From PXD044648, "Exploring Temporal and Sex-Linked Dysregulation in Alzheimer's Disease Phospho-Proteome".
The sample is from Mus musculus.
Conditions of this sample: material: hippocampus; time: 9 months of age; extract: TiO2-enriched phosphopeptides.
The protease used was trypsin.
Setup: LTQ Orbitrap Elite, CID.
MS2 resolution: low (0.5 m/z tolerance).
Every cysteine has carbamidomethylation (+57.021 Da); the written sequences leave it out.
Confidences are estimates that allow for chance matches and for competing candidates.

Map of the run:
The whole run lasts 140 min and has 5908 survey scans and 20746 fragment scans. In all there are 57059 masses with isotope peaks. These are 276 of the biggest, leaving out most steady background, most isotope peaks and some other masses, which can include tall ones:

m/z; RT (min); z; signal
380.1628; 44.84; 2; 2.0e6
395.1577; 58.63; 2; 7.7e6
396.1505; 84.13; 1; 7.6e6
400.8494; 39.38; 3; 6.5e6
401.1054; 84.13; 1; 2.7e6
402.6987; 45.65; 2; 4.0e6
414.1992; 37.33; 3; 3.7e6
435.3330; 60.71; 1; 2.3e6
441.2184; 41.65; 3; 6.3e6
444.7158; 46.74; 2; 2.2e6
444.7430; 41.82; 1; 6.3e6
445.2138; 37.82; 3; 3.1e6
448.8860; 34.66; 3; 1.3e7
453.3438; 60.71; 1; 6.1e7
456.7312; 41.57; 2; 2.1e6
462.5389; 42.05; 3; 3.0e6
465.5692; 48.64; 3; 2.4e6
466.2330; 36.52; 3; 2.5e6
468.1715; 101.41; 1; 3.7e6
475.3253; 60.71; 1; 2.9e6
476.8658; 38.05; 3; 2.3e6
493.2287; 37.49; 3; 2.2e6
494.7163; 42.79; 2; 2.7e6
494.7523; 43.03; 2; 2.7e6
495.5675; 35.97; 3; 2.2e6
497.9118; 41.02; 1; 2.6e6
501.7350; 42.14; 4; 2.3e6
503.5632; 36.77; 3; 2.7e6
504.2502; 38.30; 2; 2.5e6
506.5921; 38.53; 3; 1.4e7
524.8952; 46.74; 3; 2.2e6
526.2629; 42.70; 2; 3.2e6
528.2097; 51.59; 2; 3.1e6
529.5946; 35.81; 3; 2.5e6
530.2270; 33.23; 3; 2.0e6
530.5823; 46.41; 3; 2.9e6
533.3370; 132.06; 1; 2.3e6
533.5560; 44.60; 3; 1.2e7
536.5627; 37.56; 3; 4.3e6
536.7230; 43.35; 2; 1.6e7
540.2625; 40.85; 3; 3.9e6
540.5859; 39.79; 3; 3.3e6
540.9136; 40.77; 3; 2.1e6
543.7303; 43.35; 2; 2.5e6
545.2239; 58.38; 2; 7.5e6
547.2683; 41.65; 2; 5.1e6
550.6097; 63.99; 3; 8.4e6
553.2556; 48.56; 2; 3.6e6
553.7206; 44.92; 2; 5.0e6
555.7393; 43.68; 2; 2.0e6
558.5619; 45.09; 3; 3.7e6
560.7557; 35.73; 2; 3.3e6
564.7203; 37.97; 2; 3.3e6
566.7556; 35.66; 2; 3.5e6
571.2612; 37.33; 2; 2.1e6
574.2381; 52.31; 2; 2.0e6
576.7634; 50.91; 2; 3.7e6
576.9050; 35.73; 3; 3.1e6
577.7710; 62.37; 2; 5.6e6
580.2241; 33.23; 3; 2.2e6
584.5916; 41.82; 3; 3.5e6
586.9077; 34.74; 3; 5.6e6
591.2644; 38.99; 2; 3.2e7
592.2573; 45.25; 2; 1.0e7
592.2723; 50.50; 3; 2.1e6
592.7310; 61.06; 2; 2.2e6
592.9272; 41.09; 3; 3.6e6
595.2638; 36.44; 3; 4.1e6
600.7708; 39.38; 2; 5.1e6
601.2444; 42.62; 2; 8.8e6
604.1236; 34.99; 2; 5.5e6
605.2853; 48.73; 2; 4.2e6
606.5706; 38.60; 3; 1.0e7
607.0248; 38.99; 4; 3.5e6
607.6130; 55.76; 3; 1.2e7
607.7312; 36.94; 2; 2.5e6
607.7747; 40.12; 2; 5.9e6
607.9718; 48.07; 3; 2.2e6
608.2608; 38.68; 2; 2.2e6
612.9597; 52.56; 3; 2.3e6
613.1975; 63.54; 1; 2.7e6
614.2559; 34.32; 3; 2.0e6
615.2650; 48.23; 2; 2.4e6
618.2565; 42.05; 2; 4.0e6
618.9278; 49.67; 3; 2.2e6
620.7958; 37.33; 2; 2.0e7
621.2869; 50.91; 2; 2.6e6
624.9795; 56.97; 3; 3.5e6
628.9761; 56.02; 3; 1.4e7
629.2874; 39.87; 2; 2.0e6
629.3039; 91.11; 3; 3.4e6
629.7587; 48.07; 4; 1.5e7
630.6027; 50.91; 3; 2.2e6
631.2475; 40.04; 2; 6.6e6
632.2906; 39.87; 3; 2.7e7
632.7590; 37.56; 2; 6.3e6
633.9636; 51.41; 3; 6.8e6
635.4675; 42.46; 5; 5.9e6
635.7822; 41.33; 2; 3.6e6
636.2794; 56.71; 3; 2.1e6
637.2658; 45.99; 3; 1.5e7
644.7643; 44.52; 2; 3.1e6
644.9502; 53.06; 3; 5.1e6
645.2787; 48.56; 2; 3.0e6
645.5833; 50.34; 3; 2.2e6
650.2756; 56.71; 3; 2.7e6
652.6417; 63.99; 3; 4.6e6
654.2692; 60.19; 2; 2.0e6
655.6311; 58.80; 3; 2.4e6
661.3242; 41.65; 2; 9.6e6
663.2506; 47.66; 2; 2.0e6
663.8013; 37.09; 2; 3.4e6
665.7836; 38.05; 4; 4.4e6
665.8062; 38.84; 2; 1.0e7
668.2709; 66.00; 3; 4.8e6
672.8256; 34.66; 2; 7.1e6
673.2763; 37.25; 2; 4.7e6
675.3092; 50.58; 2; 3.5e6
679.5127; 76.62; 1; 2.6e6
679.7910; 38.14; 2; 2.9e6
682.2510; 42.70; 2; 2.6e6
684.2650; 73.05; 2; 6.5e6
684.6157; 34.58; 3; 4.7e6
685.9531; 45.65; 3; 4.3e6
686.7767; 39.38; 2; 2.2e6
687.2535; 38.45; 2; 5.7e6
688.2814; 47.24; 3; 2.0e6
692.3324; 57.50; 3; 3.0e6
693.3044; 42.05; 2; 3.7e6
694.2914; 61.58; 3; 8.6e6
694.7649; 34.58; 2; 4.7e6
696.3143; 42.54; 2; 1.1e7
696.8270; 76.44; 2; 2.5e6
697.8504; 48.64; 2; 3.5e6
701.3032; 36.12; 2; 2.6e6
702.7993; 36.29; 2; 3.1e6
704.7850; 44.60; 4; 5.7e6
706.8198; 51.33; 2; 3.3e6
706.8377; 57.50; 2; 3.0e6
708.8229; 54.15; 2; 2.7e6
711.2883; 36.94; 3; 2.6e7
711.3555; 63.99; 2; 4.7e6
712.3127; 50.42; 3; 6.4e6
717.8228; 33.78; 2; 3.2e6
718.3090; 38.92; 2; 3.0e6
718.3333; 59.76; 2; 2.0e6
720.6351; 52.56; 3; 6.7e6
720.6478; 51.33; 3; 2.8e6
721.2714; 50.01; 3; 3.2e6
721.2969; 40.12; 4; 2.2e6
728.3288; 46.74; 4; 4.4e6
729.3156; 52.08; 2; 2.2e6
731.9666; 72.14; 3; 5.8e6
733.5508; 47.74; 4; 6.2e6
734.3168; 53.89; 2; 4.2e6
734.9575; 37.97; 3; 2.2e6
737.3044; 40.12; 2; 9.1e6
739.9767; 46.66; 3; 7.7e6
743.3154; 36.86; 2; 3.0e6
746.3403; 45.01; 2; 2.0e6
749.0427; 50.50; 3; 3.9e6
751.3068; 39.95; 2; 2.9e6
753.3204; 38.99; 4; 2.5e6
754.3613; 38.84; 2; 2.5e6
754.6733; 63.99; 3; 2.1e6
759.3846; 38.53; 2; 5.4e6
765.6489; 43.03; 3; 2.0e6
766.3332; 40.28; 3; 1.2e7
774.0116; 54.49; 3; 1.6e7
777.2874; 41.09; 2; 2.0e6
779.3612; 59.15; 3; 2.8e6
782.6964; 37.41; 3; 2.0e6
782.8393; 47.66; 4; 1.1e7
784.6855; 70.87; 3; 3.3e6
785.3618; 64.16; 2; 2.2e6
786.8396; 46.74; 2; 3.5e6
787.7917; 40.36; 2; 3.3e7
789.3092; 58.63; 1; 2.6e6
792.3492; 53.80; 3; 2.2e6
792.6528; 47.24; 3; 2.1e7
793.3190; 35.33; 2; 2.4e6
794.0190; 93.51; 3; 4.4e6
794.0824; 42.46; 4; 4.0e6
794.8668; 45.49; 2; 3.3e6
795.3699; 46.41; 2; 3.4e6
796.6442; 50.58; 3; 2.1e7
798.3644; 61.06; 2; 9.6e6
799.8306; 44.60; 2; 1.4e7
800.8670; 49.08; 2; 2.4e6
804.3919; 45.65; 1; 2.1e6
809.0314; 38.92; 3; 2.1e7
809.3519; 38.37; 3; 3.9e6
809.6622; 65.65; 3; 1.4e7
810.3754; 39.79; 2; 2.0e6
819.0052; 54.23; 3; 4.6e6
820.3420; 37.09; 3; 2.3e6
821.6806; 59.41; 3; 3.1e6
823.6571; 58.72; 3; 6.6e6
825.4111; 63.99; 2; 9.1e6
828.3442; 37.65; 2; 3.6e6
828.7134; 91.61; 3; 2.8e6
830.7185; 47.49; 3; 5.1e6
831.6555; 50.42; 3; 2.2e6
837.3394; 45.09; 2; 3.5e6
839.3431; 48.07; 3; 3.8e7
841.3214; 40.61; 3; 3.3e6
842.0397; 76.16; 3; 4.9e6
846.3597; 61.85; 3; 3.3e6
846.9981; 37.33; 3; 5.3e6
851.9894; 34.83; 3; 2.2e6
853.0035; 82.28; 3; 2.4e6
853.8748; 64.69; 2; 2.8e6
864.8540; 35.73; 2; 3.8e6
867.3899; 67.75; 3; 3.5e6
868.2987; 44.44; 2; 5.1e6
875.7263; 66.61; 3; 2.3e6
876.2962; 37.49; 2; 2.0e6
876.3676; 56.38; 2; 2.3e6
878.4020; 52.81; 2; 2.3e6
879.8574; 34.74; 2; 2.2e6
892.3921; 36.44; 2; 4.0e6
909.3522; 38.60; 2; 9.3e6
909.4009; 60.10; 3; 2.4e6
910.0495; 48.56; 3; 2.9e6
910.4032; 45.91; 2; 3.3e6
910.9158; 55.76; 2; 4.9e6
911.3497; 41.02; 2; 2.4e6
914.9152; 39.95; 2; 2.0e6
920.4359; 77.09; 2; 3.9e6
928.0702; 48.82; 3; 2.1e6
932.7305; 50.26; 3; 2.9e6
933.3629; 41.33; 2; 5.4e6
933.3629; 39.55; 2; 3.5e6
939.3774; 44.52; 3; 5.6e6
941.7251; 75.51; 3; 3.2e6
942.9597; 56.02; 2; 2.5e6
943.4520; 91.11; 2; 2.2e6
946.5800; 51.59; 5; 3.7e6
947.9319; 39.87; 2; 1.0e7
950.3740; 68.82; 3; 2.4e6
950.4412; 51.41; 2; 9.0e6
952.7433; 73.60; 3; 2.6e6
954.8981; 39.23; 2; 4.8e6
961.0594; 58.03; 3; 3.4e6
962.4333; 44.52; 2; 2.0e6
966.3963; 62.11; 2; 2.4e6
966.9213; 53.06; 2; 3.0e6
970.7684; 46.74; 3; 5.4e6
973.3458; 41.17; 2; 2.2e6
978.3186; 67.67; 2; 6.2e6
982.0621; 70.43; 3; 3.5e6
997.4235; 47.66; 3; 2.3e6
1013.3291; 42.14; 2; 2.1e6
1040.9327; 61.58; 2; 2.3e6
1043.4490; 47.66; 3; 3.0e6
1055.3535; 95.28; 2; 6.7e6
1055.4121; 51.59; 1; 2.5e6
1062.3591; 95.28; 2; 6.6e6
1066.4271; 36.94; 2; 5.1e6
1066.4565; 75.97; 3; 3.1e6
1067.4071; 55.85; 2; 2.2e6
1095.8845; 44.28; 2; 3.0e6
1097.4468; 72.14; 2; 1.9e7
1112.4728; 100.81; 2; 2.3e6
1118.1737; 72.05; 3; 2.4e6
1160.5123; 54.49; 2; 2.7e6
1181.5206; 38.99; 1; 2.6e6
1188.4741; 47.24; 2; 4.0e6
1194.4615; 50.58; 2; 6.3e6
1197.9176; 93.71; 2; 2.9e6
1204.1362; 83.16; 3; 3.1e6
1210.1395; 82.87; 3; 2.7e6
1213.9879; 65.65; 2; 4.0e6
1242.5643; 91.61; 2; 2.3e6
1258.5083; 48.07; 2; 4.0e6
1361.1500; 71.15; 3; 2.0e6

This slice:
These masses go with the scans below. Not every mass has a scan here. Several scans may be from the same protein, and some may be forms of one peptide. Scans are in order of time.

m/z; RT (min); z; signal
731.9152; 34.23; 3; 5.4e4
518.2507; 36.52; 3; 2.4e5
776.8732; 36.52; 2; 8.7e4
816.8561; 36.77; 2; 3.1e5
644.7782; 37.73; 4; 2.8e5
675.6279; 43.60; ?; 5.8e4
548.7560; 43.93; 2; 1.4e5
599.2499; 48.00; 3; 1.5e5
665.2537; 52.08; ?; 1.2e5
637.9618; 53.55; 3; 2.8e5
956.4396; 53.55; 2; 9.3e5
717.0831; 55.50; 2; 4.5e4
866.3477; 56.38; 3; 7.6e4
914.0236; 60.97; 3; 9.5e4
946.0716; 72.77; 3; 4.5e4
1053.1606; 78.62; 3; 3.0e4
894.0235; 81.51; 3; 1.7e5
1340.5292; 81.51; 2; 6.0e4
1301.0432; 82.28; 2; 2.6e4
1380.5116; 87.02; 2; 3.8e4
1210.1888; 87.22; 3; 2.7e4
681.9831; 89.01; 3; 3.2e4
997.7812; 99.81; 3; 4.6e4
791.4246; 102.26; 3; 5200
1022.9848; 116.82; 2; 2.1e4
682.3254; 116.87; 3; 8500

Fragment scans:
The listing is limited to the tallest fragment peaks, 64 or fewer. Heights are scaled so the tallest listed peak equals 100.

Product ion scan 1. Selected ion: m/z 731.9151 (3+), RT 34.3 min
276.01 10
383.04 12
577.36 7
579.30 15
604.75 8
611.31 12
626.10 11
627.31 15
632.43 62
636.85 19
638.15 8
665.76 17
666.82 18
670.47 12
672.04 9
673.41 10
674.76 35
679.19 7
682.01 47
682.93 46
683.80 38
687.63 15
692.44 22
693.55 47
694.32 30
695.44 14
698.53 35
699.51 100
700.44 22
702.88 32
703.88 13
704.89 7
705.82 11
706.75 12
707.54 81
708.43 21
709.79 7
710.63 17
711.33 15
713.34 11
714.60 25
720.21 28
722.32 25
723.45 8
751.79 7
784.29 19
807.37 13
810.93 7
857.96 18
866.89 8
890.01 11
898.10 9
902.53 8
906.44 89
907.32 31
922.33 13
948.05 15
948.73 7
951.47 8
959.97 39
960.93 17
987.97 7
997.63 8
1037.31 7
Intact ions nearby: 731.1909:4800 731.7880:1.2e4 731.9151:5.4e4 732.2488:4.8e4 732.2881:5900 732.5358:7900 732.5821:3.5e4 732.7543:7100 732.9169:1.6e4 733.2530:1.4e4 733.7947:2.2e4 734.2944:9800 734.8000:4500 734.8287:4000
Possible sequences:
#1 SNT(+79.97)PM(+15.99)GDKDDDDDDDADEK, 0.60
#2 S(+79.97)NTPM(+15.99)GDKDDDDDDDADEK, 0.40
The site of the modification is ambiguous.
Source protein: E3 ubiquitin-protein ligase UBR4 (Ubr4, A2AN08)
Peak identities, taking the likeliest candidate: y(2) at 276.01, y(5) at 577.36, y(6) at 692.44, y(7) at 807.37, y(8) at 922.33, y(9) at 1037.31, y(12) 2+ at 698.53, y(14) 2+ at 784.29, y(16) 2+ at 906.44, y(16) 3+ at 604.75, b(3) at 383.04, b(5) at 627.31, b(10) 2+ at 579.30, b(11) 2+ at 636.85, b(13) 2+ at 751.79, b(15) 2+ at 866.89, b(16) 2+ at 902.53, b(17) 2+ at 959.97, y(17)-H3PO4 2+ at 948.05, y(17)-H2O 2+ at 987.97, b(13)-H3PO4 2+ or y(18) 3+ at 702.88, y(15) 2+ or b(15)-H2O 2+ at 857.96, p-H3PO4 3+ at 699.51

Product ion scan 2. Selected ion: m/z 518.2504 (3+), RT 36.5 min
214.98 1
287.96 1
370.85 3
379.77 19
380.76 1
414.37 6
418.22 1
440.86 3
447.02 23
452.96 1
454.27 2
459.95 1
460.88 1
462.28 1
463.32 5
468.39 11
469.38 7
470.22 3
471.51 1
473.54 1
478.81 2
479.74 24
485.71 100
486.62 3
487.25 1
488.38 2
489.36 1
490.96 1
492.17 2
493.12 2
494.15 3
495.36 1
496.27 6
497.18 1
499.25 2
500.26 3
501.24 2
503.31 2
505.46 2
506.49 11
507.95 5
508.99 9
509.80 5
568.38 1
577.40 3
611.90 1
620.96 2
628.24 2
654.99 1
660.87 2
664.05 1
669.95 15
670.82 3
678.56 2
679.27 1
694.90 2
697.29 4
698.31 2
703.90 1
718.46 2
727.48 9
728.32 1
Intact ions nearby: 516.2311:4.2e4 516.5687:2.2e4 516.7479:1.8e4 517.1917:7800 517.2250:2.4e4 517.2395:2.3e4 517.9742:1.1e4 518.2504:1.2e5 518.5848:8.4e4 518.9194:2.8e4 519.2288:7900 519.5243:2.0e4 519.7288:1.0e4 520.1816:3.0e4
Possible sequences:
#1 VDGKLDS(+79.97)PSRSPSK, 0.90
Source protein: Phospholipid transfer protein C2CD2L (C2cd2l, Q80X80)
Peak identities: y(7) 2+ at 379.77, y(8) 2+ at 463.32, y(10) 2+ at 577.40, y(12) 2+ at 669.95, y(13) 2+ at 727.48, b(6) at 628.24, y(12)-H3PO4 2+ at 620.96, b(5)-NH3 at 496.27, b(7)-H3PO4 at 697.29, b(8) 2+ or y(12) 3+ at 447.02, p-H3PO4 3+ at 485.71, b(5)-NH3 isotope at 497.18, b(7)-H3PO4 isotope at 698.31

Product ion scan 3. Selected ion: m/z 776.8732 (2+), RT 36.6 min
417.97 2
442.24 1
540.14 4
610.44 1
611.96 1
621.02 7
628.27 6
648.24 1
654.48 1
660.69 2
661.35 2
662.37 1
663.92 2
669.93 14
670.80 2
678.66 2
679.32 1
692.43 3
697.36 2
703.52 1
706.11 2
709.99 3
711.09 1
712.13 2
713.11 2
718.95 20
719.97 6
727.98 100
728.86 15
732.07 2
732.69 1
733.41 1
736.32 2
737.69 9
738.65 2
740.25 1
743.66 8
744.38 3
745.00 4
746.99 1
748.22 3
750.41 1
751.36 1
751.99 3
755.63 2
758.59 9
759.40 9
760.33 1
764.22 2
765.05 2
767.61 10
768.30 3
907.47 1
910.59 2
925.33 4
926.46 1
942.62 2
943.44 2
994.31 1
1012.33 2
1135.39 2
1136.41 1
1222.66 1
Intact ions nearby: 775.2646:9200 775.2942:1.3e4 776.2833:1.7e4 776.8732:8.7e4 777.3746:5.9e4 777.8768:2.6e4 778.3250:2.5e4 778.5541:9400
Possible sequences:
#1 VDGKLDS(+79.97)PSRSPSK, 0.95
Source protein: Phospholipid transfer protein C2CD2L (C2cd2l, Q80X80)
Peak identities: y(6) at 661.35, y(7) at 758.59, y(8) at 925.33, y(12) 2+ at 669.93, b(6) at 628.27, y(12)-H3PO4 2+ at 621.02, b(7)-H3PO4 at 697.36, p-H3PO4 2+ at 727.98, p-H2O 2+ at 767.61, y(6) isotope at 662.37, y(8) isotope at 926.46

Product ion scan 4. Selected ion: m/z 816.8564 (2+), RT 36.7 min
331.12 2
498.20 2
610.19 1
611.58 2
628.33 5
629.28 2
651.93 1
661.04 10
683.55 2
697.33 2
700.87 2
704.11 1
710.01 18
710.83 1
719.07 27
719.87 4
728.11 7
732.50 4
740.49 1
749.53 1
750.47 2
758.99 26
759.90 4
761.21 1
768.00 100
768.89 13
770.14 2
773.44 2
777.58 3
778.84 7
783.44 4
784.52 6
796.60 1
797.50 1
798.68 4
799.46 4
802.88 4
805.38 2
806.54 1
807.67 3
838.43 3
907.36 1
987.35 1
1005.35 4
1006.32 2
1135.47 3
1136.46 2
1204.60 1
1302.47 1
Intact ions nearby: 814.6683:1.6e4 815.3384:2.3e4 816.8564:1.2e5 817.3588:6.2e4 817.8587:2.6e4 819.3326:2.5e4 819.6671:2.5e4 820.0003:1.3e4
Relative to scan 3, the neutral mass is about 79.97 Da heavier. Shared peaks include that scan's b(6). Moved by the same mass, divided by the ion's charge: scan 3's y(7) to 838.43, y(8) to 1005.35, y(12) 2+ to 710.01.
Possible sequences:
#1 VDGKLDS(+79.97)PSRS(+79.97)PSK, 0.75
#2 VDGKLDS(+79.97)PS(+79.97)RSPSK, 0.10
The site of the modification is ambiguous.
Source protein: Phospholipid transfer protein C2CD2L (C2cd2l, Q80X80)
Peak identities, taking the likeliest candidate: y(7) at 838.43, y(8) at 1005.35, y(12) 2+ at 710.01, b(6) at 628.33, y(7)-H3PO4 at 740.49, y(8)-H3PO4 at 907.36, y(12)-H3PO4 2+ at 661.04, b(7)-H3PO4 at 697.33, b(11)-H3PO4 at 1204.60, p-H3PO4 2+ at 768.00, b(6) isotope at 629.28, y(8) isotope at 1006.32

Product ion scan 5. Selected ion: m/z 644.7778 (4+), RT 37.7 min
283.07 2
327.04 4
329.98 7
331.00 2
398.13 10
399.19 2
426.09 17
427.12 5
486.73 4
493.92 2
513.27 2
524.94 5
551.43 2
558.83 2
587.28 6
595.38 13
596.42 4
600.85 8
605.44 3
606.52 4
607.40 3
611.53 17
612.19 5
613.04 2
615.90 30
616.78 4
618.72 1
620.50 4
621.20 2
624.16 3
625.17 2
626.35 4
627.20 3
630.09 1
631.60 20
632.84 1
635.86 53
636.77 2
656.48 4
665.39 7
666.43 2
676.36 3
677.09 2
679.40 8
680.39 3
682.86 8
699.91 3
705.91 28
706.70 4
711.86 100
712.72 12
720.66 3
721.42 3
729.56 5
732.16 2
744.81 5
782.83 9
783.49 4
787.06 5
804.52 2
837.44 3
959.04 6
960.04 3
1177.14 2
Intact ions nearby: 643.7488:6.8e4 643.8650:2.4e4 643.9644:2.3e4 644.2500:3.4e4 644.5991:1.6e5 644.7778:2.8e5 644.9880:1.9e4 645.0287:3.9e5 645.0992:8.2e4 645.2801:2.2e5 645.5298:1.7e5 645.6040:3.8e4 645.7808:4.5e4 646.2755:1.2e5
Possible sequences:
#1 ETNVSKEDTDQEEKASNEDVT(+79.97)K, 0.50
#2 ETNVSKEDTDQEEKAS(+79.97)NEDVTK, 0.45
The site of the modification is ambiguous.
Source protein: PC4 and SFRS1-interacting protein (Psip1, Q99JF8)
Peak identities, taking the likeliest candidate: y(10) 2+ at 600.85, y(11) 2+ at 665.39, y(12) 2+ at 729.56, y(13) 2+ at 787.06, y(14) 2+ at 837.44, y(18) 3+ at 711.86, y(20) 3+ at 782.83, b(17) 3+ at 635.86, y(18)-H2O 3+ at 705.91, b(4)-H2O at 426.09, b(18) 3+ or y(18)-H3PO4 3+ at 679.40

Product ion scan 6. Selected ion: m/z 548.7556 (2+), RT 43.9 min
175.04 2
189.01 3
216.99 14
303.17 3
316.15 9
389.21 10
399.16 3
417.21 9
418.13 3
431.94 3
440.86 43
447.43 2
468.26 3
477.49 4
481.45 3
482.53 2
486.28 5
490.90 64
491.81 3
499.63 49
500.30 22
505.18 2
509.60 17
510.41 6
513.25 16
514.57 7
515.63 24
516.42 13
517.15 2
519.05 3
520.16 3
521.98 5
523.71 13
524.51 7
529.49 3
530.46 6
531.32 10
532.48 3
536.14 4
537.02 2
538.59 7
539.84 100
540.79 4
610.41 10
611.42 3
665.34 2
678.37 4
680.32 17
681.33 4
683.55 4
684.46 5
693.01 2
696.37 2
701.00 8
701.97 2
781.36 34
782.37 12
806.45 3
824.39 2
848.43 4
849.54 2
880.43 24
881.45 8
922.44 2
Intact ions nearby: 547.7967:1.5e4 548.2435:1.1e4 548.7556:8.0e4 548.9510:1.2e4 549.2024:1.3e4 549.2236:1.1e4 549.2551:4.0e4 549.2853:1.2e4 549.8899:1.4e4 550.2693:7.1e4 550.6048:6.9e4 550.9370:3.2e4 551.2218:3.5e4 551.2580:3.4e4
Possible sequences:
#1 SEVTS(+79.97)PIQR, 0.99
Source protein: Pleckstrin homology domain containing, family A member 5 (Plekha5, E9Q6H8)
Peak identities: y(1) at 175.04, y(2) at 303.17, y(4) at 513.25, y(5) at 680.32, y(6) at 781.36, y(7) at 880.43, y(7) 2+ at 440.86, b(2) at 216.99, b(3) at 316.15, b(4) at 417.21, b(8) at 922.44, b(5)-H3PO4 at 486.28, b(7)-H3PO4 at 696.37, b(8)-H3PO4 at 824.39, a(2) at 189.01, a(4) at 389.21, p-H3PO4 2+ at 499.63, p-H2O 2+ at 539.84, b(4) isotope at 418.13, y(7) isotope at 881.45

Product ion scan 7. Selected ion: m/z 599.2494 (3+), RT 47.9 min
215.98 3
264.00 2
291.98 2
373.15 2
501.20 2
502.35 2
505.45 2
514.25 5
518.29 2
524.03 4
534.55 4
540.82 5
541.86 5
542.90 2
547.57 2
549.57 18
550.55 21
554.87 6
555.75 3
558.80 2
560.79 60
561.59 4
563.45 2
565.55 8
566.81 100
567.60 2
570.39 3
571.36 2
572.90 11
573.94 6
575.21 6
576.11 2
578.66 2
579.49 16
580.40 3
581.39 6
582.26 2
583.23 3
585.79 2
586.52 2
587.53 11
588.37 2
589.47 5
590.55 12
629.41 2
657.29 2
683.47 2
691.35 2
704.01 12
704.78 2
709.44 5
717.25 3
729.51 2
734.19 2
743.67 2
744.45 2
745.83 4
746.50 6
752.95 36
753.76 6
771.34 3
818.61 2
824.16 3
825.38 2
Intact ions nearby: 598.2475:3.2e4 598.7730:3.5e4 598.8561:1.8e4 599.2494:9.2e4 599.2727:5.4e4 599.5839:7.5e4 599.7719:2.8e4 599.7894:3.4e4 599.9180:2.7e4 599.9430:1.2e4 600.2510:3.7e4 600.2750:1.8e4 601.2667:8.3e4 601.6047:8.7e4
Possible sequences:
#1 CMSCLPYRES(+79.97)REK, 0.95
Source protein: Receptor-type tyrosine-protein phosphatase zeta (Ptprz1, B9EKR1)
Peak identities: y(8) 2+ at 572.90, y(9) 2+ at 629.41, y(10) 2+ at 709.44, y(11) 2+ at 752.95, b(12) 3+ at 550.55, y(4)-H3PO4 at 501.20, y(11)-H3PO4 2+ at 704.01, a(2) at 264.00, p-H3PO4 3+ at 566.81

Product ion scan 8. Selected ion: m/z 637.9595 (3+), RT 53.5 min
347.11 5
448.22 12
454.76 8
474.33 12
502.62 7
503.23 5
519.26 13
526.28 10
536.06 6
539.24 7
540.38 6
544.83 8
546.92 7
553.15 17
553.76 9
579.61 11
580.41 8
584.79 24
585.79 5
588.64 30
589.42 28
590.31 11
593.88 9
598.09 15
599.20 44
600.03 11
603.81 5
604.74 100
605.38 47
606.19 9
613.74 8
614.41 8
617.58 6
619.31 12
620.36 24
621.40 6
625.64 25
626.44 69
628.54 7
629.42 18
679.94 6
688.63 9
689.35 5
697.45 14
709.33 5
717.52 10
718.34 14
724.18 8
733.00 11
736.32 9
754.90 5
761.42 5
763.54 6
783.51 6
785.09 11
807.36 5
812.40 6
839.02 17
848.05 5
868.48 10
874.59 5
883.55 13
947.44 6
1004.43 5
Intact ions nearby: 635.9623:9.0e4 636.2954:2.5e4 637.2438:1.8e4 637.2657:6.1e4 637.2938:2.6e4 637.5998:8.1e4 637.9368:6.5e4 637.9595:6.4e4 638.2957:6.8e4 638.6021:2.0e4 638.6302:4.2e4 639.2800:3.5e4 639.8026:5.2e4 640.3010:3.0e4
Possible sequences:
#1 TGS(+79.97)PLTVATGNDQAATEAK, 0.85
#2 T(+79.97)GSPLTVATGNDQAATEAK, 0.10
The site of the modification is ambiguous.
Source protein: SH3-containing GRB2-like protein 3-interacting protein 1 (Sgip1, Q8VD37)
Peak identities, taking the likeliest candidate: y(3) at 347.11, y(4) at 448.22, y(5) at 519.26, y(7) at 718.34, y(10) at 1004.43, y(11) 2+ at 553.15, b(5) at 536.06, b(7) at 736.32, b(8) at 807.36, b(9) 2+ at 454.76, b(12) 2+ at 598.09, b(14) 2+ at 697.45, b(15) 2+ at 733.00, b(16) 2+ at 783.51, b(17) 2+ at 848.05, b(18) 2+ at 883.55, b(6)-H3PO4 at 539.24, b(6)-H2O at 619.31, b(8)-H3PO4 at 709.33, b(17)-H2O 2+ at 839.02, y(9) 2+ or b(10)-H2O 2+ at 474.33, y(12) 2+ or b(12)-H2O 2+ at 588.64, p-H3PO4 3+ at 605.38

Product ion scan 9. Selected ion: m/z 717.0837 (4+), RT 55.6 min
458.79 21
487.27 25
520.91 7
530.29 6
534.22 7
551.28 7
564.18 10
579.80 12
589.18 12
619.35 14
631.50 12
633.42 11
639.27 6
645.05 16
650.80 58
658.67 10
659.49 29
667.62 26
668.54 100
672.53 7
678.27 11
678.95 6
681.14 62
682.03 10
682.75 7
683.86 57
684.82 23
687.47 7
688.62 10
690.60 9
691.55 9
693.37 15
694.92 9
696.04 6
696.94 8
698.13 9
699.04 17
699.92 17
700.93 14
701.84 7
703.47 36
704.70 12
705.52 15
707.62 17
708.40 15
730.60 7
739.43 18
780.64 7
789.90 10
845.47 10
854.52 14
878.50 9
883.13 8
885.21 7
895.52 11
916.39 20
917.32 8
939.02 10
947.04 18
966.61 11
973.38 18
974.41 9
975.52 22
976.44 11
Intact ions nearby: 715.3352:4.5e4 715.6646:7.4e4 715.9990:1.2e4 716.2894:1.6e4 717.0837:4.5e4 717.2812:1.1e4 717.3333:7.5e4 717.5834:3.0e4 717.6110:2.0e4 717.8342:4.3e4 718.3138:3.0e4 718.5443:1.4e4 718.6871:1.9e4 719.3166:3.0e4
Possible sequences:
#1 LTVENS(+79.97)PKQETGITEGQGPVGEEEEK, 0.75
#2 LT(+79.97)VENSPKQETGITEGQGPVGEEEEK, 0.10
The site of the modification is ambiguous.
Source protein: Density-regulated protein (Denr, Q9CQJ6)
Peak identities, taking the likeliest candidate: y(4) at 534.22, y(8) at 916.39, y(9) at 973.38, y(10) 2+ at 551.28, y(13) 2+ at 694.92, b(13) 2+ at 739.43, b(14) 2+ at 789.90, b(15) 2+ at 854.52, b(16) 2+ at 883.13, b(17) 2+ at 947.04, b(13)-H3PO4 2+ at 690.60, y(8) isotope at 917.32, y(9) isotope at 974.41

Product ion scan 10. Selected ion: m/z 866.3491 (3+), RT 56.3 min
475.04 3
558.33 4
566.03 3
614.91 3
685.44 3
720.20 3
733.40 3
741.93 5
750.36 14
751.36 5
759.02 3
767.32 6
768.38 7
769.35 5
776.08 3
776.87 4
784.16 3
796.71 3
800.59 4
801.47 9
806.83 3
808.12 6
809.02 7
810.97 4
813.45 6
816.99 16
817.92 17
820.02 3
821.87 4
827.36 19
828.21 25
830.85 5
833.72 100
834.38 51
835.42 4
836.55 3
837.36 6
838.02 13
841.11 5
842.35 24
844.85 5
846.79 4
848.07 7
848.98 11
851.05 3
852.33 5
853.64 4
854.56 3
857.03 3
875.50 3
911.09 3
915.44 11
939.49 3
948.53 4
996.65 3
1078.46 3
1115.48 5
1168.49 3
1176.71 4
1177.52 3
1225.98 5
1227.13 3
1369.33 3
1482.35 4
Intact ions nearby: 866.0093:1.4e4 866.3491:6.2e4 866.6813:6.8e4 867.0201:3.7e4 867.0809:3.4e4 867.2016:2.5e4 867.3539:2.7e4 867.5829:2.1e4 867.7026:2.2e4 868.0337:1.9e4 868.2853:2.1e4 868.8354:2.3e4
Possible sequences:
#1 S(+79.97)NSQCDSHDEEIS(+79.97)PTPPNPVVK, 0.45
#2 SNS(+79.97)QCDSHDEEIS(+79.97)PTPPNPVVK, 0.40
#3 SNSQCDS(+79.97)HDEEIS(+79.97)PTPPNPVVK, 0.05
The site of the modification is ambiguous.
Source protein: cAMP-dependent protein kinase type I-beta regulatory subunit (Prkar1b, P12849)
Peak identities, taking the likeliest candidate: y(7) at 750.36, y(9) at 948.53, y(14) 2+ at 801.47, b(11) at 1369.33, b(11) 2+ at 685.44, b(12) at 1482.35, b(12) 2+ at 741.93, b(21) 2+ at 1225.98, y(11)-H3PO4 2+ at 566.03, b(7)-NH3 at 842.35, b(15)-H3PO4 2+ at 875.50, b(15)-H2O 2+ at 915.44, p-H3PO4 3+ at 833.72, y(7) isotope at 751.36

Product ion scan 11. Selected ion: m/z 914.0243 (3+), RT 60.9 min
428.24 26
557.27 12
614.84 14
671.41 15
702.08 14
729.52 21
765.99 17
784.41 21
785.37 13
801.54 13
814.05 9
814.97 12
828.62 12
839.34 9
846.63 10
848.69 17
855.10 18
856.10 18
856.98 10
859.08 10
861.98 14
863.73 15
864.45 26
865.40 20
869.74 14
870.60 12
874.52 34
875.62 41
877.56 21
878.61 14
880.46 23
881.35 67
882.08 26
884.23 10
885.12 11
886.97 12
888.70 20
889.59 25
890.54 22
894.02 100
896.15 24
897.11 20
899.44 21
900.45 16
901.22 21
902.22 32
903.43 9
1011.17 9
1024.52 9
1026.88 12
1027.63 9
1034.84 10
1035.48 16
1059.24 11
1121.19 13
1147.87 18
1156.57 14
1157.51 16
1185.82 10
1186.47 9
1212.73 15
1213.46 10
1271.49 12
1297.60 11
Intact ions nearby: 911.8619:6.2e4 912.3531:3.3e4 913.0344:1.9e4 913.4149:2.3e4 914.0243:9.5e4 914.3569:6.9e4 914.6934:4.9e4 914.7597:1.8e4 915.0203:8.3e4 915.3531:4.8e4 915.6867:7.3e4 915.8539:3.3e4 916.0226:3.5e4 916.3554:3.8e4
Possible sequences:
#1 EKS(+79.97)S(+79.97)DDTTDAQMDEQDLNEPLAK, 0.35
#2 EKSS(+79.97)DDTT(+79.97)DAQMDEQDLNEPLAK, 0.15
#3 EKS(+79.97)SDDTT(+79.97)DAQMDEQDLNEPLAK, 0.15
#4 EKS(+79.97)SDDT(+79.97)TDAQMDEQDLNEPLAK, 0.15
The site of the modification is ambiguous.
Source protein: Sarcolemmal membrane-associated protein (Slmap, Q3URD3), if the peptide is right
Peak identities, taking the likeliest candidate: y(4) at 428.24, y(5) at 557.27, y(6) at 671.41, y(7) at 784.41, y(8) at 899.44, y(9) at 1027.63, y(10) at 1156.57, y(11) at 1271.49, y(12) 2+ at 702.08, y(13) 2+ at 765.99, y(14) 2+ at 801.54, y(15) 2+ at 859.08, b(17) 2+ at 1035.48, b(9)-H2O at 1121.19, p-H3PO4 3+ at 881.35, y(7) isotope at 785.37

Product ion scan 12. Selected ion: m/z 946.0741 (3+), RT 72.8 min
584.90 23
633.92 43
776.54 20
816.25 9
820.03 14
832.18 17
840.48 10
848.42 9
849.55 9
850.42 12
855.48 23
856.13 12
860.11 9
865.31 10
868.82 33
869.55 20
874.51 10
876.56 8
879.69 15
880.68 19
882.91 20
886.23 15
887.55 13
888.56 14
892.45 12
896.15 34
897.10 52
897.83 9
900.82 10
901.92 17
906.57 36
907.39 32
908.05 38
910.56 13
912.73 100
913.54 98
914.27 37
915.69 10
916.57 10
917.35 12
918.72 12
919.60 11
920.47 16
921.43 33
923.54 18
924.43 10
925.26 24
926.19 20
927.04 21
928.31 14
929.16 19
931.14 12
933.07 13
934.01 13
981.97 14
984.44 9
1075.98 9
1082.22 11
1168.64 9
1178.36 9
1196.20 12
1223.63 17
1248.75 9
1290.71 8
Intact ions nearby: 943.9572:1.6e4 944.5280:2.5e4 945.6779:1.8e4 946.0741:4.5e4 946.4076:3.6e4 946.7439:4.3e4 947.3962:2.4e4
Possible sequences:
#1 S(+79.97)SSCGDAELLGQATLPVGS(+79.97)PSRPM(+15.99)SR, 0.20
#2 SSS(+79.97)CGDAELLGQATLPVGS(+79.97)PSRPM(+15.99)SR, 0.15
#3 SS(+79.97)SCGDAELLGQATLPVGS(+79.97)PSRPM(+15.99)SR, 0.15
#4 S(+79.97)SSCGDAELLGQATLPVGSPSRPM(+15.99)S(+79.97)R, 0.10
The site of the modification is ambiguous.
Source protein: Phospholipid transfer protein C2CD2L (C2cd2l, Q80X80), if the peptide is right
Peak identities, taking the likeliest candidate: y(11) 2+ at 633.92, y(14) 2+ at 776.54, y(15) 2+ at 840.48, y(16) 2+ at 868.82, y(18) 2+ at 981.97, y(20) 2+ at 1082.22, b(18) 2+ at 912.73

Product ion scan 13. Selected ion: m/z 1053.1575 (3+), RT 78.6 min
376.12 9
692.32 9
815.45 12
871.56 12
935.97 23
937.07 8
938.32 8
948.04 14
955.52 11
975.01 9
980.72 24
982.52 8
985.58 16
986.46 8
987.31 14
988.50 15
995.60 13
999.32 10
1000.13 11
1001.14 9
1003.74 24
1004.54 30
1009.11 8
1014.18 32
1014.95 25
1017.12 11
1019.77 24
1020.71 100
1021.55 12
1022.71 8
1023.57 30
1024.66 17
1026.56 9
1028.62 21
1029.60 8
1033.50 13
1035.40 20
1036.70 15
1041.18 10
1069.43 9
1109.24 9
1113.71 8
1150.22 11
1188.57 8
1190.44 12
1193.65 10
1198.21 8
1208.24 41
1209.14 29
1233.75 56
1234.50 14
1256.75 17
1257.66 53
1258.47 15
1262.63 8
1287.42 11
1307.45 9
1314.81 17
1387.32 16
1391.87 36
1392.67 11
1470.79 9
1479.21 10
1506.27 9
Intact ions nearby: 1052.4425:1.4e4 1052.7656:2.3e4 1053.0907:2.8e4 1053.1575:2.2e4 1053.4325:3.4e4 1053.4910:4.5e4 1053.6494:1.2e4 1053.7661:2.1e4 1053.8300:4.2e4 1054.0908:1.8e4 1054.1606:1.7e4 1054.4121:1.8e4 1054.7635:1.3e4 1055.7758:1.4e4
Possible sequences:
#1 TVPSPPISPQALVEGENDEQSS(+79.97)PDQVSAAK, 0.85
#2 TVPSPPISPQALVEGENDEQS(+79.97)SPDQVSAAK, 0.05
The site of the modification is ambiguous.
Source protein: E3 ubiquitin-protein ligase UBR4 (Ubr4, A2AN08)
Peak identities, taking the likeliest candidate: y(4) at 376.12, y(8) at 815.45, y(9) at 982.52, y(10) at 1069.43, y(16) 2+ at 871.56, y(17) 2+ at 935.97, y(18) 2+ at 985.58, y(22) 2+ at 1190.44, y(23) 2+ at 1233.75, y(26) 2+ at 1387.32, y(28) 2+ at 1479.21, b(7) at 692.32, b(10) at 1004.54, b(12) at 1188.57, b(26) 2+ at 1391.87, b(29) 2+ at 1506.27, y(20)-H3PO4 2+ at 1028.62, p-H3PO4 3+ at 1020.71

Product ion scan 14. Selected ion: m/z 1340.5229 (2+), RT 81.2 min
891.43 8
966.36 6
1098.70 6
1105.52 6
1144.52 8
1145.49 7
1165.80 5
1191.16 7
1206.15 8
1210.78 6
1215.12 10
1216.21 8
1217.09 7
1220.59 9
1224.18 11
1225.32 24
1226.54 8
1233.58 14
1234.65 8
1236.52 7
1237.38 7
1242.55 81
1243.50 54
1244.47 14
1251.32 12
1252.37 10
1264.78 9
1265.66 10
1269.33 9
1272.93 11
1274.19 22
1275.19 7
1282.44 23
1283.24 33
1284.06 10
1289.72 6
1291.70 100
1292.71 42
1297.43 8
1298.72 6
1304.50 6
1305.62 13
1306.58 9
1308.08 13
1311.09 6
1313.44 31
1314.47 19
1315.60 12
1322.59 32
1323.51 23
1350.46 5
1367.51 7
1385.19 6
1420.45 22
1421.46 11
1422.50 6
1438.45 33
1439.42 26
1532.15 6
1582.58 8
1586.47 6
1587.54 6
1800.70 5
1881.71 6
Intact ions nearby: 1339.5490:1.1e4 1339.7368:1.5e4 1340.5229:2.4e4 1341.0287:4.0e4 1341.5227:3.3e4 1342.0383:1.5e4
Possible sequences:
#1 EKEPAEGNES(+79.97)SEAPS(+79.97)PVNAMNSFV, 0.35
#2 EKEPAEGNES(+79.97)SEAPSPVNAMNS(+79.97)FV, 0.30
#3 EKEPAEGNESS(+79.97)EAPS(+79.97)PVNAMNSFV, 0.10
#4 EKEPAEGNESS(+79.97)EAPSPVNAMNS(+79.97)FV, 0.10
The site of the modification is ambiguous.
Source protein: Neuronal cell adhesion molecule (Nrcam, Q810U4)
Peak identities, taking the likeliest candidate: y(11) at 1242.55, y(12) at 1313.44, b(12) at 1367.51, b(13) at 1438.45, y(11)-H3PO4 at 1144.52, y(11)-NH3 at 1225.32, b(9)-H2O at 966.36, b(12)-H3PO4 at 1269.33, b(12)-NH3 at 1350.46, b(13)-H2O at 1420.45, b(17)-H3PO4 at 1800.70, b(17)-NH3 at 1881.71, p-H3PO4 2+ at 1291.70, y(11) isotope at 1243.50, y(12) isotope at 1314.47, b(13) isotope at 1439.42

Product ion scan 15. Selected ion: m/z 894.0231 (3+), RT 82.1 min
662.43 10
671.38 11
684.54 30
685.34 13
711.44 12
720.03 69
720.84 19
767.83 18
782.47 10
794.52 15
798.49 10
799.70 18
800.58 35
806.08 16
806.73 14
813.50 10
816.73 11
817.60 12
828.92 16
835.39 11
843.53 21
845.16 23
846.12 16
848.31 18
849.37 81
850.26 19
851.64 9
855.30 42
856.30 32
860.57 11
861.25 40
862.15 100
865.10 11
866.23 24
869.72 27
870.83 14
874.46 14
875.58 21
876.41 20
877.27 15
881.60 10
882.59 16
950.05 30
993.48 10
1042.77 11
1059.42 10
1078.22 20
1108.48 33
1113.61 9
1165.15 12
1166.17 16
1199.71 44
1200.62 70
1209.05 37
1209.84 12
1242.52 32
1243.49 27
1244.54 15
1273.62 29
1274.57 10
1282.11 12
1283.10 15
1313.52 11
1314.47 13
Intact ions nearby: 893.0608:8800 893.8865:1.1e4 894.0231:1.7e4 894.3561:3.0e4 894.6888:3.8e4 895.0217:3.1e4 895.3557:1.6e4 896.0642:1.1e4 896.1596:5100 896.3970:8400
Possible sequences:
#1 EKEPAEGNES(+79.97)SEAPS(+79.97)PVNAMNSFV, 0.55
#2 EKEPAEGNESS(+79.97)EAPS(+79.97)PVNAMNSFV, 0.35
The site of the modification is ambiguous.
Source protein: Neuronal cell adhesion molecule (Nrcam, Q810U4)
Peak identities, taking the likeliest candidate: y(7) at 782.47, y(8) at 881.60, y(11) at 1242.52, y(12) at 1313.52, b(8) at 855.30, b(12) 2+ at 684.54, b(13) 2+ at 720.03, b(17) 2+ at 950.05, b(21) 2+ at 1165.15, b(23) 2+ at 1282.11, b(19)-H3PO4 2+ at 993.48, p-H3PO4 3+ at 861.25, y(11) isotope at 1243.49

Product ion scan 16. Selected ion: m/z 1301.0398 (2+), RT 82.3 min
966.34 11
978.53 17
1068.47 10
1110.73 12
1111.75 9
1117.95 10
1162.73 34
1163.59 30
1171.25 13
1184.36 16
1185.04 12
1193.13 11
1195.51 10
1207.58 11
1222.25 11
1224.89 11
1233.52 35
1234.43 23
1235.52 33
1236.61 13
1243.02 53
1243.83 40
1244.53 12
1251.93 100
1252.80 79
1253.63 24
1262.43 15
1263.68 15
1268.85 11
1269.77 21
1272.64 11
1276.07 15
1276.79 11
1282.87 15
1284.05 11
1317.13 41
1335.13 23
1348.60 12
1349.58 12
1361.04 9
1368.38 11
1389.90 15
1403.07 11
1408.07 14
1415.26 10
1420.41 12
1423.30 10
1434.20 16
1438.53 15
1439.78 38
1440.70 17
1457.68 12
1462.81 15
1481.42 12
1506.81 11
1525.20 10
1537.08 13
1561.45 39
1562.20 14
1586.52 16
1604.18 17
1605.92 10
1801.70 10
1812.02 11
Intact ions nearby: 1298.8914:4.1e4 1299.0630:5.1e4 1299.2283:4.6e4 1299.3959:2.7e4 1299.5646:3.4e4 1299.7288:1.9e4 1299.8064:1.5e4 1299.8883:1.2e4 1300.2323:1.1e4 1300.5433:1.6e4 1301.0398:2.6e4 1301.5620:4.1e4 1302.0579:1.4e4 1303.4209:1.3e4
Possible sequences:
#1 EKEPAEGNES(+79.97)SEAPSPVNAMNSFV picked at isotope +1, 0.25
#2 EKEPAEGNESS(+79.97)EAPSPVN(+0.98)AMNSFV, 0.15
#3 EKEPAEGNESS(+79.97)EAPSPVNAMNSFV picked at isotope +1, 0.10
#4 EKEPAEGN(+0.98)ESS(+79.97)EAPSPVNAMNSFV, 0.05
Source protein: Neuronal cell adhesion molecule (Nrcam, Q810U4), if the peptide is right
Peak identities, taking the likeliest candidate: y(9) at 978.53, y(11) at 1162.73, y(12) at 1233.52, b(13) at 1438.53, b(9)-H2O at 966.34, b(17)-NH3 at 1801.70, p-H3PO4 2+ at 1251.93, y(11) isotope at 1163.59, y(12) isotope at 1234.43

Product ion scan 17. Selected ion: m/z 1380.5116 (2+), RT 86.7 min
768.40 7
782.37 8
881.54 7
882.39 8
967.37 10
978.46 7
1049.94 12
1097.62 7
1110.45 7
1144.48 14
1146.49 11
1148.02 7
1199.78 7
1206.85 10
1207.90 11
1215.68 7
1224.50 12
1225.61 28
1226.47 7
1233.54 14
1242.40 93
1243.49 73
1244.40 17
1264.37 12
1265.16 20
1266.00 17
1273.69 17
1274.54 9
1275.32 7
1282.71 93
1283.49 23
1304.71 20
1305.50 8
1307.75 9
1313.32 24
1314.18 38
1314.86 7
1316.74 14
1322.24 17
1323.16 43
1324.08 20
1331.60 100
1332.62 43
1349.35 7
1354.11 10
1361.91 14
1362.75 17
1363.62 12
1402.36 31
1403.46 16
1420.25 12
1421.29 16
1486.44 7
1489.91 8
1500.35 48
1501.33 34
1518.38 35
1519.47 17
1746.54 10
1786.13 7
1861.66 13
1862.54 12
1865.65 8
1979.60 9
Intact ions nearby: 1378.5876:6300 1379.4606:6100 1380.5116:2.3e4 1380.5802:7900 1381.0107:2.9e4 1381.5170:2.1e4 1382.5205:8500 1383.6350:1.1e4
Possible sequences:
#1 EKEPAEGNES(+79.97)S(+79.97)EAPS(+79.97)PVNAMNSFV, 0.75
Source protein: Neuronal cell adhesion molecule (Nrcam, Q810U4), if the peptide is right
Peak identities: y(7) at 782.37, y(8) at 881.54, y(9) at 978.46, y(11) at 1242.40, y(12) at 1313.32, b(13) at 1518.38, b(20) 2+ at 1148.02, y(11)-H3PO4 at 1144.48, y(11)-H2O at 1224.50, y(12)-H3PO4 at 1215.68, b(9)-NH3 at 967.37, b(12)-H3PO4 at 1349.35, b(13)-H3PO4 at 1420.25, b(13)-H2O at 1500.35, p-H3PO4 2+ at 1331.60, y(11) isotope at 1243.49, b(13)-H2O isotope at 1501.33, b(13) isotope at 1519.47

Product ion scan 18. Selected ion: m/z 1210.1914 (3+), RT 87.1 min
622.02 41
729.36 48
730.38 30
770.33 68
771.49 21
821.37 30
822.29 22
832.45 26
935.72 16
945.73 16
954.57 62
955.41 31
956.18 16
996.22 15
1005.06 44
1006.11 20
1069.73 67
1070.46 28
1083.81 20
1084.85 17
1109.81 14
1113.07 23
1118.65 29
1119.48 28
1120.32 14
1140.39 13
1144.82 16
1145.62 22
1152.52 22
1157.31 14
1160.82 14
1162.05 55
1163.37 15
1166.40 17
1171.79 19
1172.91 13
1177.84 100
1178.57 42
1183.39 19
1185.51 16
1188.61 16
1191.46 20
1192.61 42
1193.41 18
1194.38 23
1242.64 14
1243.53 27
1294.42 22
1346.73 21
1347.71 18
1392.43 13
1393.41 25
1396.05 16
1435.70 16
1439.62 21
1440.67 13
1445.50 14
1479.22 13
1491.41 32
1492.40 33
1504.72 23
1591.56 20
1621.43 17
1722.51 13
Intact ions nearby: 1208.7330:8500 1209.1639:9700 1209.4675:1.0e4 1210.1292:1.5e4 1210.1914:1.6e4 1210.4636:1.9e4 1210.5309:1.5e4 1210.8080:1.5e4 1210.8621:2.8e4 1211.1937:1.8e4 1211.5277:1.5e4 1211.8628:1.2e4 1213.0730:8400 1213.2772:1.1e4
Possible sequences:
#1 DSDS(+79.97)GDALCDLYVEPEASPATLPATEDPPCLSR, 0.30
#2 DS(+79.97)DSGDALCDLYVEPEASPATLPATEDPPCLSR, 0.30
The site of the modification is ambiguous.
Source protein: APC membrane recruitment protein 2 (Amer2, Q8CCJ4), if the peptide is right
Peak identities, taking the likeliest candidate: y(6) at 729.36, y(10) at 1145.62, y(11) 2+ at 622.02, y(19) 2+ at 1005.06, y(20) 2+ at 1069.73, b(12) at 1392.43, b(13) at 1491.41, b(22) 2+ at 1194.38, y(13)-NH3 at 1439.62, b(12)-H3PO4 at 1294.42, y(11) or b(23) 2+ at 1242.64, b(26) 2+ or b(13)-H3PO4 at 1393.41, p-H3PO4 3+ at 1177.84, y(13)-NH3 isotope at 1440.67, b(13) isotope at 1492.40

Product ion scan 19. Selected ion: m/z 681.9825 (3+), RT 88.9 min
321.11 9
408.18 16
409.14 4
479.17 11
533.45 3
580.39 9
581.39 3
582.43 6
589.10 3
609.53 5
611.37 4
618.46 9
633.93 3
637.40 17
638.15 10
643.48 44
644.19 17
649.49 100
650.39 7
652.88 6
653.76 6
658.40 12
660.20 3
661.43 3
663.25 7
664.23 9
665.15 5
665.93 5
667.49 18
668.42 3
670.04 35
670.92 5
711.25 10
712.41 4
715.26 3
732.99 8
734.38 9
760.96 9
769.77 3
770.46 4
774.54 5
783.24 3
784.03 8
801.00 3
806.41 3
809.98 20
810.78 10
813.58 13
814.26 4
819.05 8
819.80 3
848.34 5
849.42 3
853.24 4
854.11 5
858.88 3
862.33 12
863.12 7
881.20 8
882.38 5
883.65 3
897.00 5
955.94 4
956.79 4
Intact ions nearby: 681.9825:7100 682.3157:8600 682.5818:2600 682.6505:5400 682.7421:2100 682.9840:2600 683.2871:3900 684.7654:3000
Possible sequences:
#1 SPPSGSQS(+79.97)LLEGIMTASSSK, 0.50
#2 SPPSGS(+79.97)QSLLEGIMTASSSK, 0.25
#3 S(+79.97)PPSGSQSLLEGIMTASSSK, 0.20
The site of the modification is ambiguous.
Source protein: 182 kDa tankyrase-1-binding protein (Tnks1bp1, P58871)
Peak identities, taking the likeliest candidate: y(3) at 321.11, y(4) at 408.18, y(5) at 479.17, y(7) at 711.25, b(13) 2+ at 667.49, b(14) 2+ at 732.99, b(15) 2+ at 783.24, b(16) 2+ at 819.05, b(17) 2+ at 862.33, y(15)-H3PO4 2+ at 760.96, b(13)-H3PO4 2+ at 618.46, b(13)-H2O 2+ at 658.40, b(15)-H3PO4 2+ at 734.38, b(16)-H3PO4 2+ at 769.77, b(17)-H3PO4 2+ at 813.58, y(15) 2+ or b(16)-H2O 2+ at 809.98, p-H3PO4 3+ at 649.49, y(4) isotope at 409.14, y(7) isotope at 712.41

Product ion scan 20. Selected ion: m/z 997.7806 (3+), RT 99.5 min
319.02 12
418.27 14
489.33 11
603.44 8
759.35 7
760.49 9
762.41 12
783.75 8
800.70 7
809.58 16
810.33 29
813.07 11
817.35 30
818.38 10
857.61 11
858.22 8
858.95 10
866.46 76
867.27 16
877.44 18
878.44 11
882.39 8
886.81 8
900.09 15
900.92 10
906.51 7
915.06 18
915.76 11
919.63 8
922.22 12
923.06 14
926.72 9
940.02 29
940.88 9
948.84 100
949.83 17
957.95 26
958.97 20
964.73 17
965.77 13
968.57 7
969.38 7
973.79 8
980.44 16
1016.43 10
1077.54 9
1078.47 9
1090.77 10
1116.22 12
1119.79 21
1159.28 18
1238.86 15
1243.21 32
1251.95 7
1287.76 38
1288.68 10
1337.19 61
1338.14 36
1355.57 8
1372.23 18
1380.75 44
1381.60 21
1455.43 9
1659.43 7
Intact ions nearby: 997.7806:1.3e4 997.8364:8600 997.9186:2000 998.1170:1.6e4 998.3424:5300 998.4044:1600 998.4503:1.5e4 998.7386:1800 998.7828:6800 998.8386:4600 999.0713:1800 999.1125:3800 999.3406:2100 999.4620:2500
Possible sequences:
#1 LDSPPPS(+79.97)PITEASEAAEAAEADSWAVSGR, 0.45
#2 LDS(+79.97)PPPSPITEASEAAEAAEADSWAVSGR, 0.35
The site of the modification is ambiguous.
Source protein: 182 kDa tankyrase-1-binding protein (Tnks1bp1, P58871)
Peak identities, taking the likeliest candidate: y(3) at 319.02, y(4) at 418.27, y(5) at 489.33, y(7) at 762.41, y(8) at 877.44, y(10) at 1077.54, y(16) 2+ at 810.33, b(17) 2+ at 886.81, b(19) 2+ at 957.95, b(23) 2+ at 1159.28, b(24) 2+ at 1251.95, b(25) 2+ at 1287.76, b(26) 2+ at 1337.19, b(27) 2+ at 1380.75, b(13)-NH3 at 1355.57, b(20)-H3PO4 2+ at 973.79, b(24)-H2O 2+ at 1243.21, b(25)-H3PO4 2+ at 1238.86, b(19)-H2O 2+ or y(9) at 948.84, y(8) isotope at 878.44

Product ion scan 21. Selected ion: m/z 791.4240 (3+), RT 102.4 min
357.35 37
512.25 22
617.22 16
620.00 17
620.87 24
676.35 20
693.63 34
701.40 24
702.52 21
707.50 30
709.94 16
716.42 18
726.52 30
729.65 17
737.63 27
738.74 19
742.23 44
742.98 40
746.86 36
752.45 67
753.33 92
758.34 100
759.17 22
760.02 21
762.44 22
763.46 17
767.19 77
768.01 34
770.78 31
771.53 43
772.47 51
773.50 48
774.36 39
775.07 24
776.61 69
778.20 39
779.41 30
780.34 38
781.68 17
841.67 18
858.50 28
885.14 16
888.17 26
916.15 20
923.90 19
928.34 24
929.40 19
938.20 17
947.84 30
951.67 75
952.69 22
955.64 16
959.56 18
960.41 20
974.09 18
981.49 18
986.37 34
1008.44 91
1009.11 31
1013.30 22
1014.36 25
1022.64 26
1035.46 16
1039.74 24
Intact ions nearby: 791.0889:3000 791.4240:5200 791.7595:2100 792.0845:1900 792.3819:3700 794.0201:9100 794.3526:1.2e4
Possible sequences:
#1 VIST(+79.97)PPTPIFPISDDIGAIPIK picked at isotope +1, 0.25
#2 VISTPPT(+79.97)PIFPISDDIGAIPIK picked at isotope +1, 0.15
#3 VIS(+79.97)TPPTPIFPISDDIGAIPIK picked at isotope +1, 0.15
The site of the modification is ambiguous.
Source protein: Receptor-type tyrosine-protein phosphatase zeta (Ptprz1, B9EKR1), if the peptide is right
Peak identities, taking the likeliest candidate: y(3) at 357.35, y(12) 2+ at 620.00, y(13) 2+ at 693.63, b(7) at 776.61, b(17) 2+ at 916.15, b(18) 2+ at 951.67, b(19) 2+ at 1008.44

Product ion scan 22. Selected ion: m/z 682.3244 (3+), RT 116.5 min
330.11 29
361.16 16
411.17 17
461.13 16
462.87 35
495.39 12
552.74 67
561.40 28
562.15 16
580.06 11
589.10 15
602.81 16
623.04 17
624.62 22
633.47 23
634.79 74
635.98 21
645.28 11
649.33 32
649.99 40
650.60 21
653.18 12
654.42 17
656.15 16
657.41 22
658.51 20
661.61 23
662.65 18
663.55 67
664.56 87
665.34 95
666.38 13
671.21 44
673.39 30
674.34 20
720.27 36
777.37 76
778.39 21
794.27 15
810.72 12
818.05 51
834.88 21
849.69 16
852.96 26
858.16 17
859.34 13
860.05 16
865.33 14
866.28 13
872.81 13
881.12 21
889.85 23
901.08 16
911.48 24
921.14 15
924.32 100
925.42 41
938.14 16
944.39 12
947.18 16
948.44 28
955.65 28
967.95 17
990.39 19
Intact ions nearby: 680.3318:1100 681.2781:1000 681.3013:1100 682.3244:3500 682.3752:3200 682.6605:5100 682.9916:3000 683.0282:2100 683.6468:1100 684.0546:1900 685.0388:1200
Possible sequences:
#1 LPSIS(+79.97)DLDSIFGPVLS(+79.97)PK, 0.45
#2 LPS(+79.97)ISDLDSIFGPVLS(+79.97)PK, 0.35
#3 LPSISDLDS(+79.97)IFGPVLS(+79.97)PK, 0.05
The site of the modification is ambiguous.
Source protein: SH3-containing GRB2-like protein 3-interacting protein 1 (Sgip1, Q8VD37)
Peak identities, taking the likeliest candidate: y(5) at 623.04, y(6) at 720.27, y(7) at 777.37, y(8) at 924.32, y(8) 2+ at 462.87, b(10) 2+ at 561.40, b(11) 2+ at 634.79, b(12) 2+ at 663.55, y(3) or b(4) at 411.17, b(15) 2+ or y(14) 2+ at 818.05, p-H3PO4 3+ at 649.99, y(7) isotope at 778.39, y(8) isotope at 925.42

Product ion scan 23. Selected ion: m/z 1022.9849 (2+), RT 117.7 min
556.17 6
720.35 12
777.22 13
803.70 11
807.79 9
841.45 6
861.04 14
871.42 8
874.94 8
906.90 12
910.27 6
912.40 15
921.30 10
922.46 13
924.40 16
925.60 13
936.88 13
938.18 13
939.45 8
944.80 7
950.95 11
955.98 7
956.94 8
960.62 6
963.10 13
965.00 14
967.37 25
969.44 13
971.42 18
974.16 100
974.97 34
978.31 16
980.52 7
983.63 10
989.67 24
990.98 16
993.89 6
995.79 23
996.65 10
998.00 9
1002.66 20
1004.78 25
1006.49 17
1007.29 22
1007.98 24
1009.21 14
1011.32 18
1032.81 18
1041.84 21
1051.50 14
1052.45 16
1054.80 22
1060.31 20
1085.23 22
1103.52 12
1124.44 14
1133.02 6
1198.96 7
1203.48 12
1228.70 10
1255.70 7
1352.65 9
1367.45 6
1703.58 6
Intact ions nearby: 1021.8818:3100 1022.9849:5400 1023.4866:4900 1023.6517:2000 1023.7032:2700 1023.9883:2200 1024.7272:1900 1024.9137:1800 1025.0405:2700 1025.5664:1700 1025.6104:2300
Possible sequences:
#1 LPS(+79.97)ISDLDSIFGPVLS(+79.97)PK, 0.70
#2 LPSIS(+79.97)DLDSIFGPVLS(+79.97)PK, 0.20
The site of the modification is ambiguous.
Source protein: SH3-containing GRB2-like protein 3-interacting protein 1 (Sgip1, Q8VD37)
Peak identities, taking the likeliest candidate: y(6) at 720.35, y(7) at 777.22, y(8) at 924.40, y(10) at 1124.44, y(12) at 1352.65, b(8) at 921.30, y(9)-H3PO4 at 939.45, b(9)-H3PO4 at 910.27, b(10)-H2O at 1103.52, b(16)-H3PO4 at 1703.58, a(9) at 980.52, p-H3PO4 2+ at 974.16

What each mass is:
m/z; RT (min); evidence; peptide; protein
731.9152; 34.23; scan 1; SNT(+79.97)PM(+15.99)GDKDDDDDDDADEK (site uncertain); Ubr4
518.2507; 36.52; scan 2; VDGKLDS(+79.97)PSRSPSK; C2cd2l
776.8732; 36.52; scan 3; VDGKLDS(+79.97)PSRSPSK; C2cd2l
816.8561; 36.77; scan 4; VDGKLDS(+79.97)PSRS(+79.97)PSK (site uncertain); C2cd2l
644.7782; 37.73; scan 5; ETNVSKEDTDQEEKASNEDVT(+79.97)K (site uncertain); Psip1
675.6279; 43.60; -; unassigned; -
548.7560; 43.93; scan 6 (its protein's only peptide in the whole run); SEVTS(+79.97)PIQR; Plekha5 (rests on one peptide)
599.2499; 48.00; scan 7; CMSCLPYRES(+79.97)REK; Ptprz1
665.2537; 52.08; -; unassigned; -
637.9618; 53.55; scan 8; TGS(+79.97)PLTVATGNDQAATEAK (site uncertain); Sgip1
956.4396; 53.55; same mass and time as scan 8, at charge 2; TGS(+79.97)PLTVATGNDQAATEAK (site uncertain); Sgip1
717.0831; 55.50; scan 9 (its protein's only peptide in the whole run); LTVENS(+79.97)PKQETGITEGQGPVGEEEEK (site uncertain); Denr (rests on one peptide)
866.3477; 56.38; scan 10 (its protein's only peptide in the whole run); S(+79.97)NSQCDSHDEEIS(+79.97)PTPPNPVVK (site uncertain); Prkar1b (rests on one peptide)
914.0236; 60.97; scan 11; EKS(+79.97)S(+79.97)DDTTDAQMDEQDLNEPLAK (only a guess); Slmap, if the peptide is right
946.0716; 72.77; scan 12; S(+79.97)SSCGDAELLGQATLPVGS(+79.97)PSRPM(+15.99)SR (only a guess); C2cd2l, if the peptide is right
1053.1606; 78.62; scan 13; TVPSPPISPQALVEGENDEQSS(+79.97)PDQVSAAK (site uncertain); Ubr4
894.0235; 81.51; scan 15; EKEPAEGNES(+79.97)SEAPS(+79.97)PVNAMNSFV (site uncertain); Nrcam
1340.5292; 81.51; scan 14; EKEPAEGNES(+79.97)SEAPS(+79.97)PVNAMNSFV (site uncertain); Nrcam
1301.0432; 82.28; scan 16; EKEPAEGNES(+79.97)SEAPSPVNAMNSFV picked at isotope +1 (only a guess); Nrcam, if the peptide is right
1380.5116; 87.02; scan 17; EKEPAEGNES(+79.97)S(+79.97)EAPS(+79.97)PVNAMNSFV (uncertain); Nrcam, if the peptide is right
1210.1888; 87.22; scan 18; DSDS(+79.97)GDALCDLYVEPEASPATLPATEDPPCLSR (only a guess); Amer2, if the peptide is right
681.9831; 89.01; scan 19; SPPSGSQS(+79.97)LLEGIMTASSSK (site uncertain); Tnks1bp1
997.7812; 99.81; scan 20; LDSPPPS(+79.97)PITEASEAAEAAEADSWAVSGR (site uncertain); Tnks1bp1
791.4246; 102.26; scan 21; VIST(+79.97)PPTPIFPISDDIGAIPIK picked at isotope +1 (only a guess); Ptprz1, if the peptide is right
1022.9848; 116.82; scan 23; LPS(+79.97)ISDLDSIFGPVLS(+79.97)PK (site uncertain); Sgip1
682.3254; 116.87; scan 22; LPSIS(+79.97)DLDSIFGPVLS(+79.97)PK (site uncertain); Sgip1

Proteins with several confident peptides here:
- Scans 1 and 13: 2 peptides of E3 ubiquitin-protein ligase UBR4 (Ubr4, A2AN08). These scans cover residues 205-234 and 2719-2737 of its 5180 residues.
- Scans 8, 22 and 23: 2 peptides of SH3-containing GRB2-like protein 3-interacting protein 1 (Sgip1, Q8VD37). These scans cover residues 263-281 and 285-302 of its 806 residues.
- Scans 19 and 20: 2 peptides of 182 kDa tankyrase-1-binding protein (Tnks1bp1, P58871). These scans cover residues 494-522 and 1437-1456 of its 1720 residues.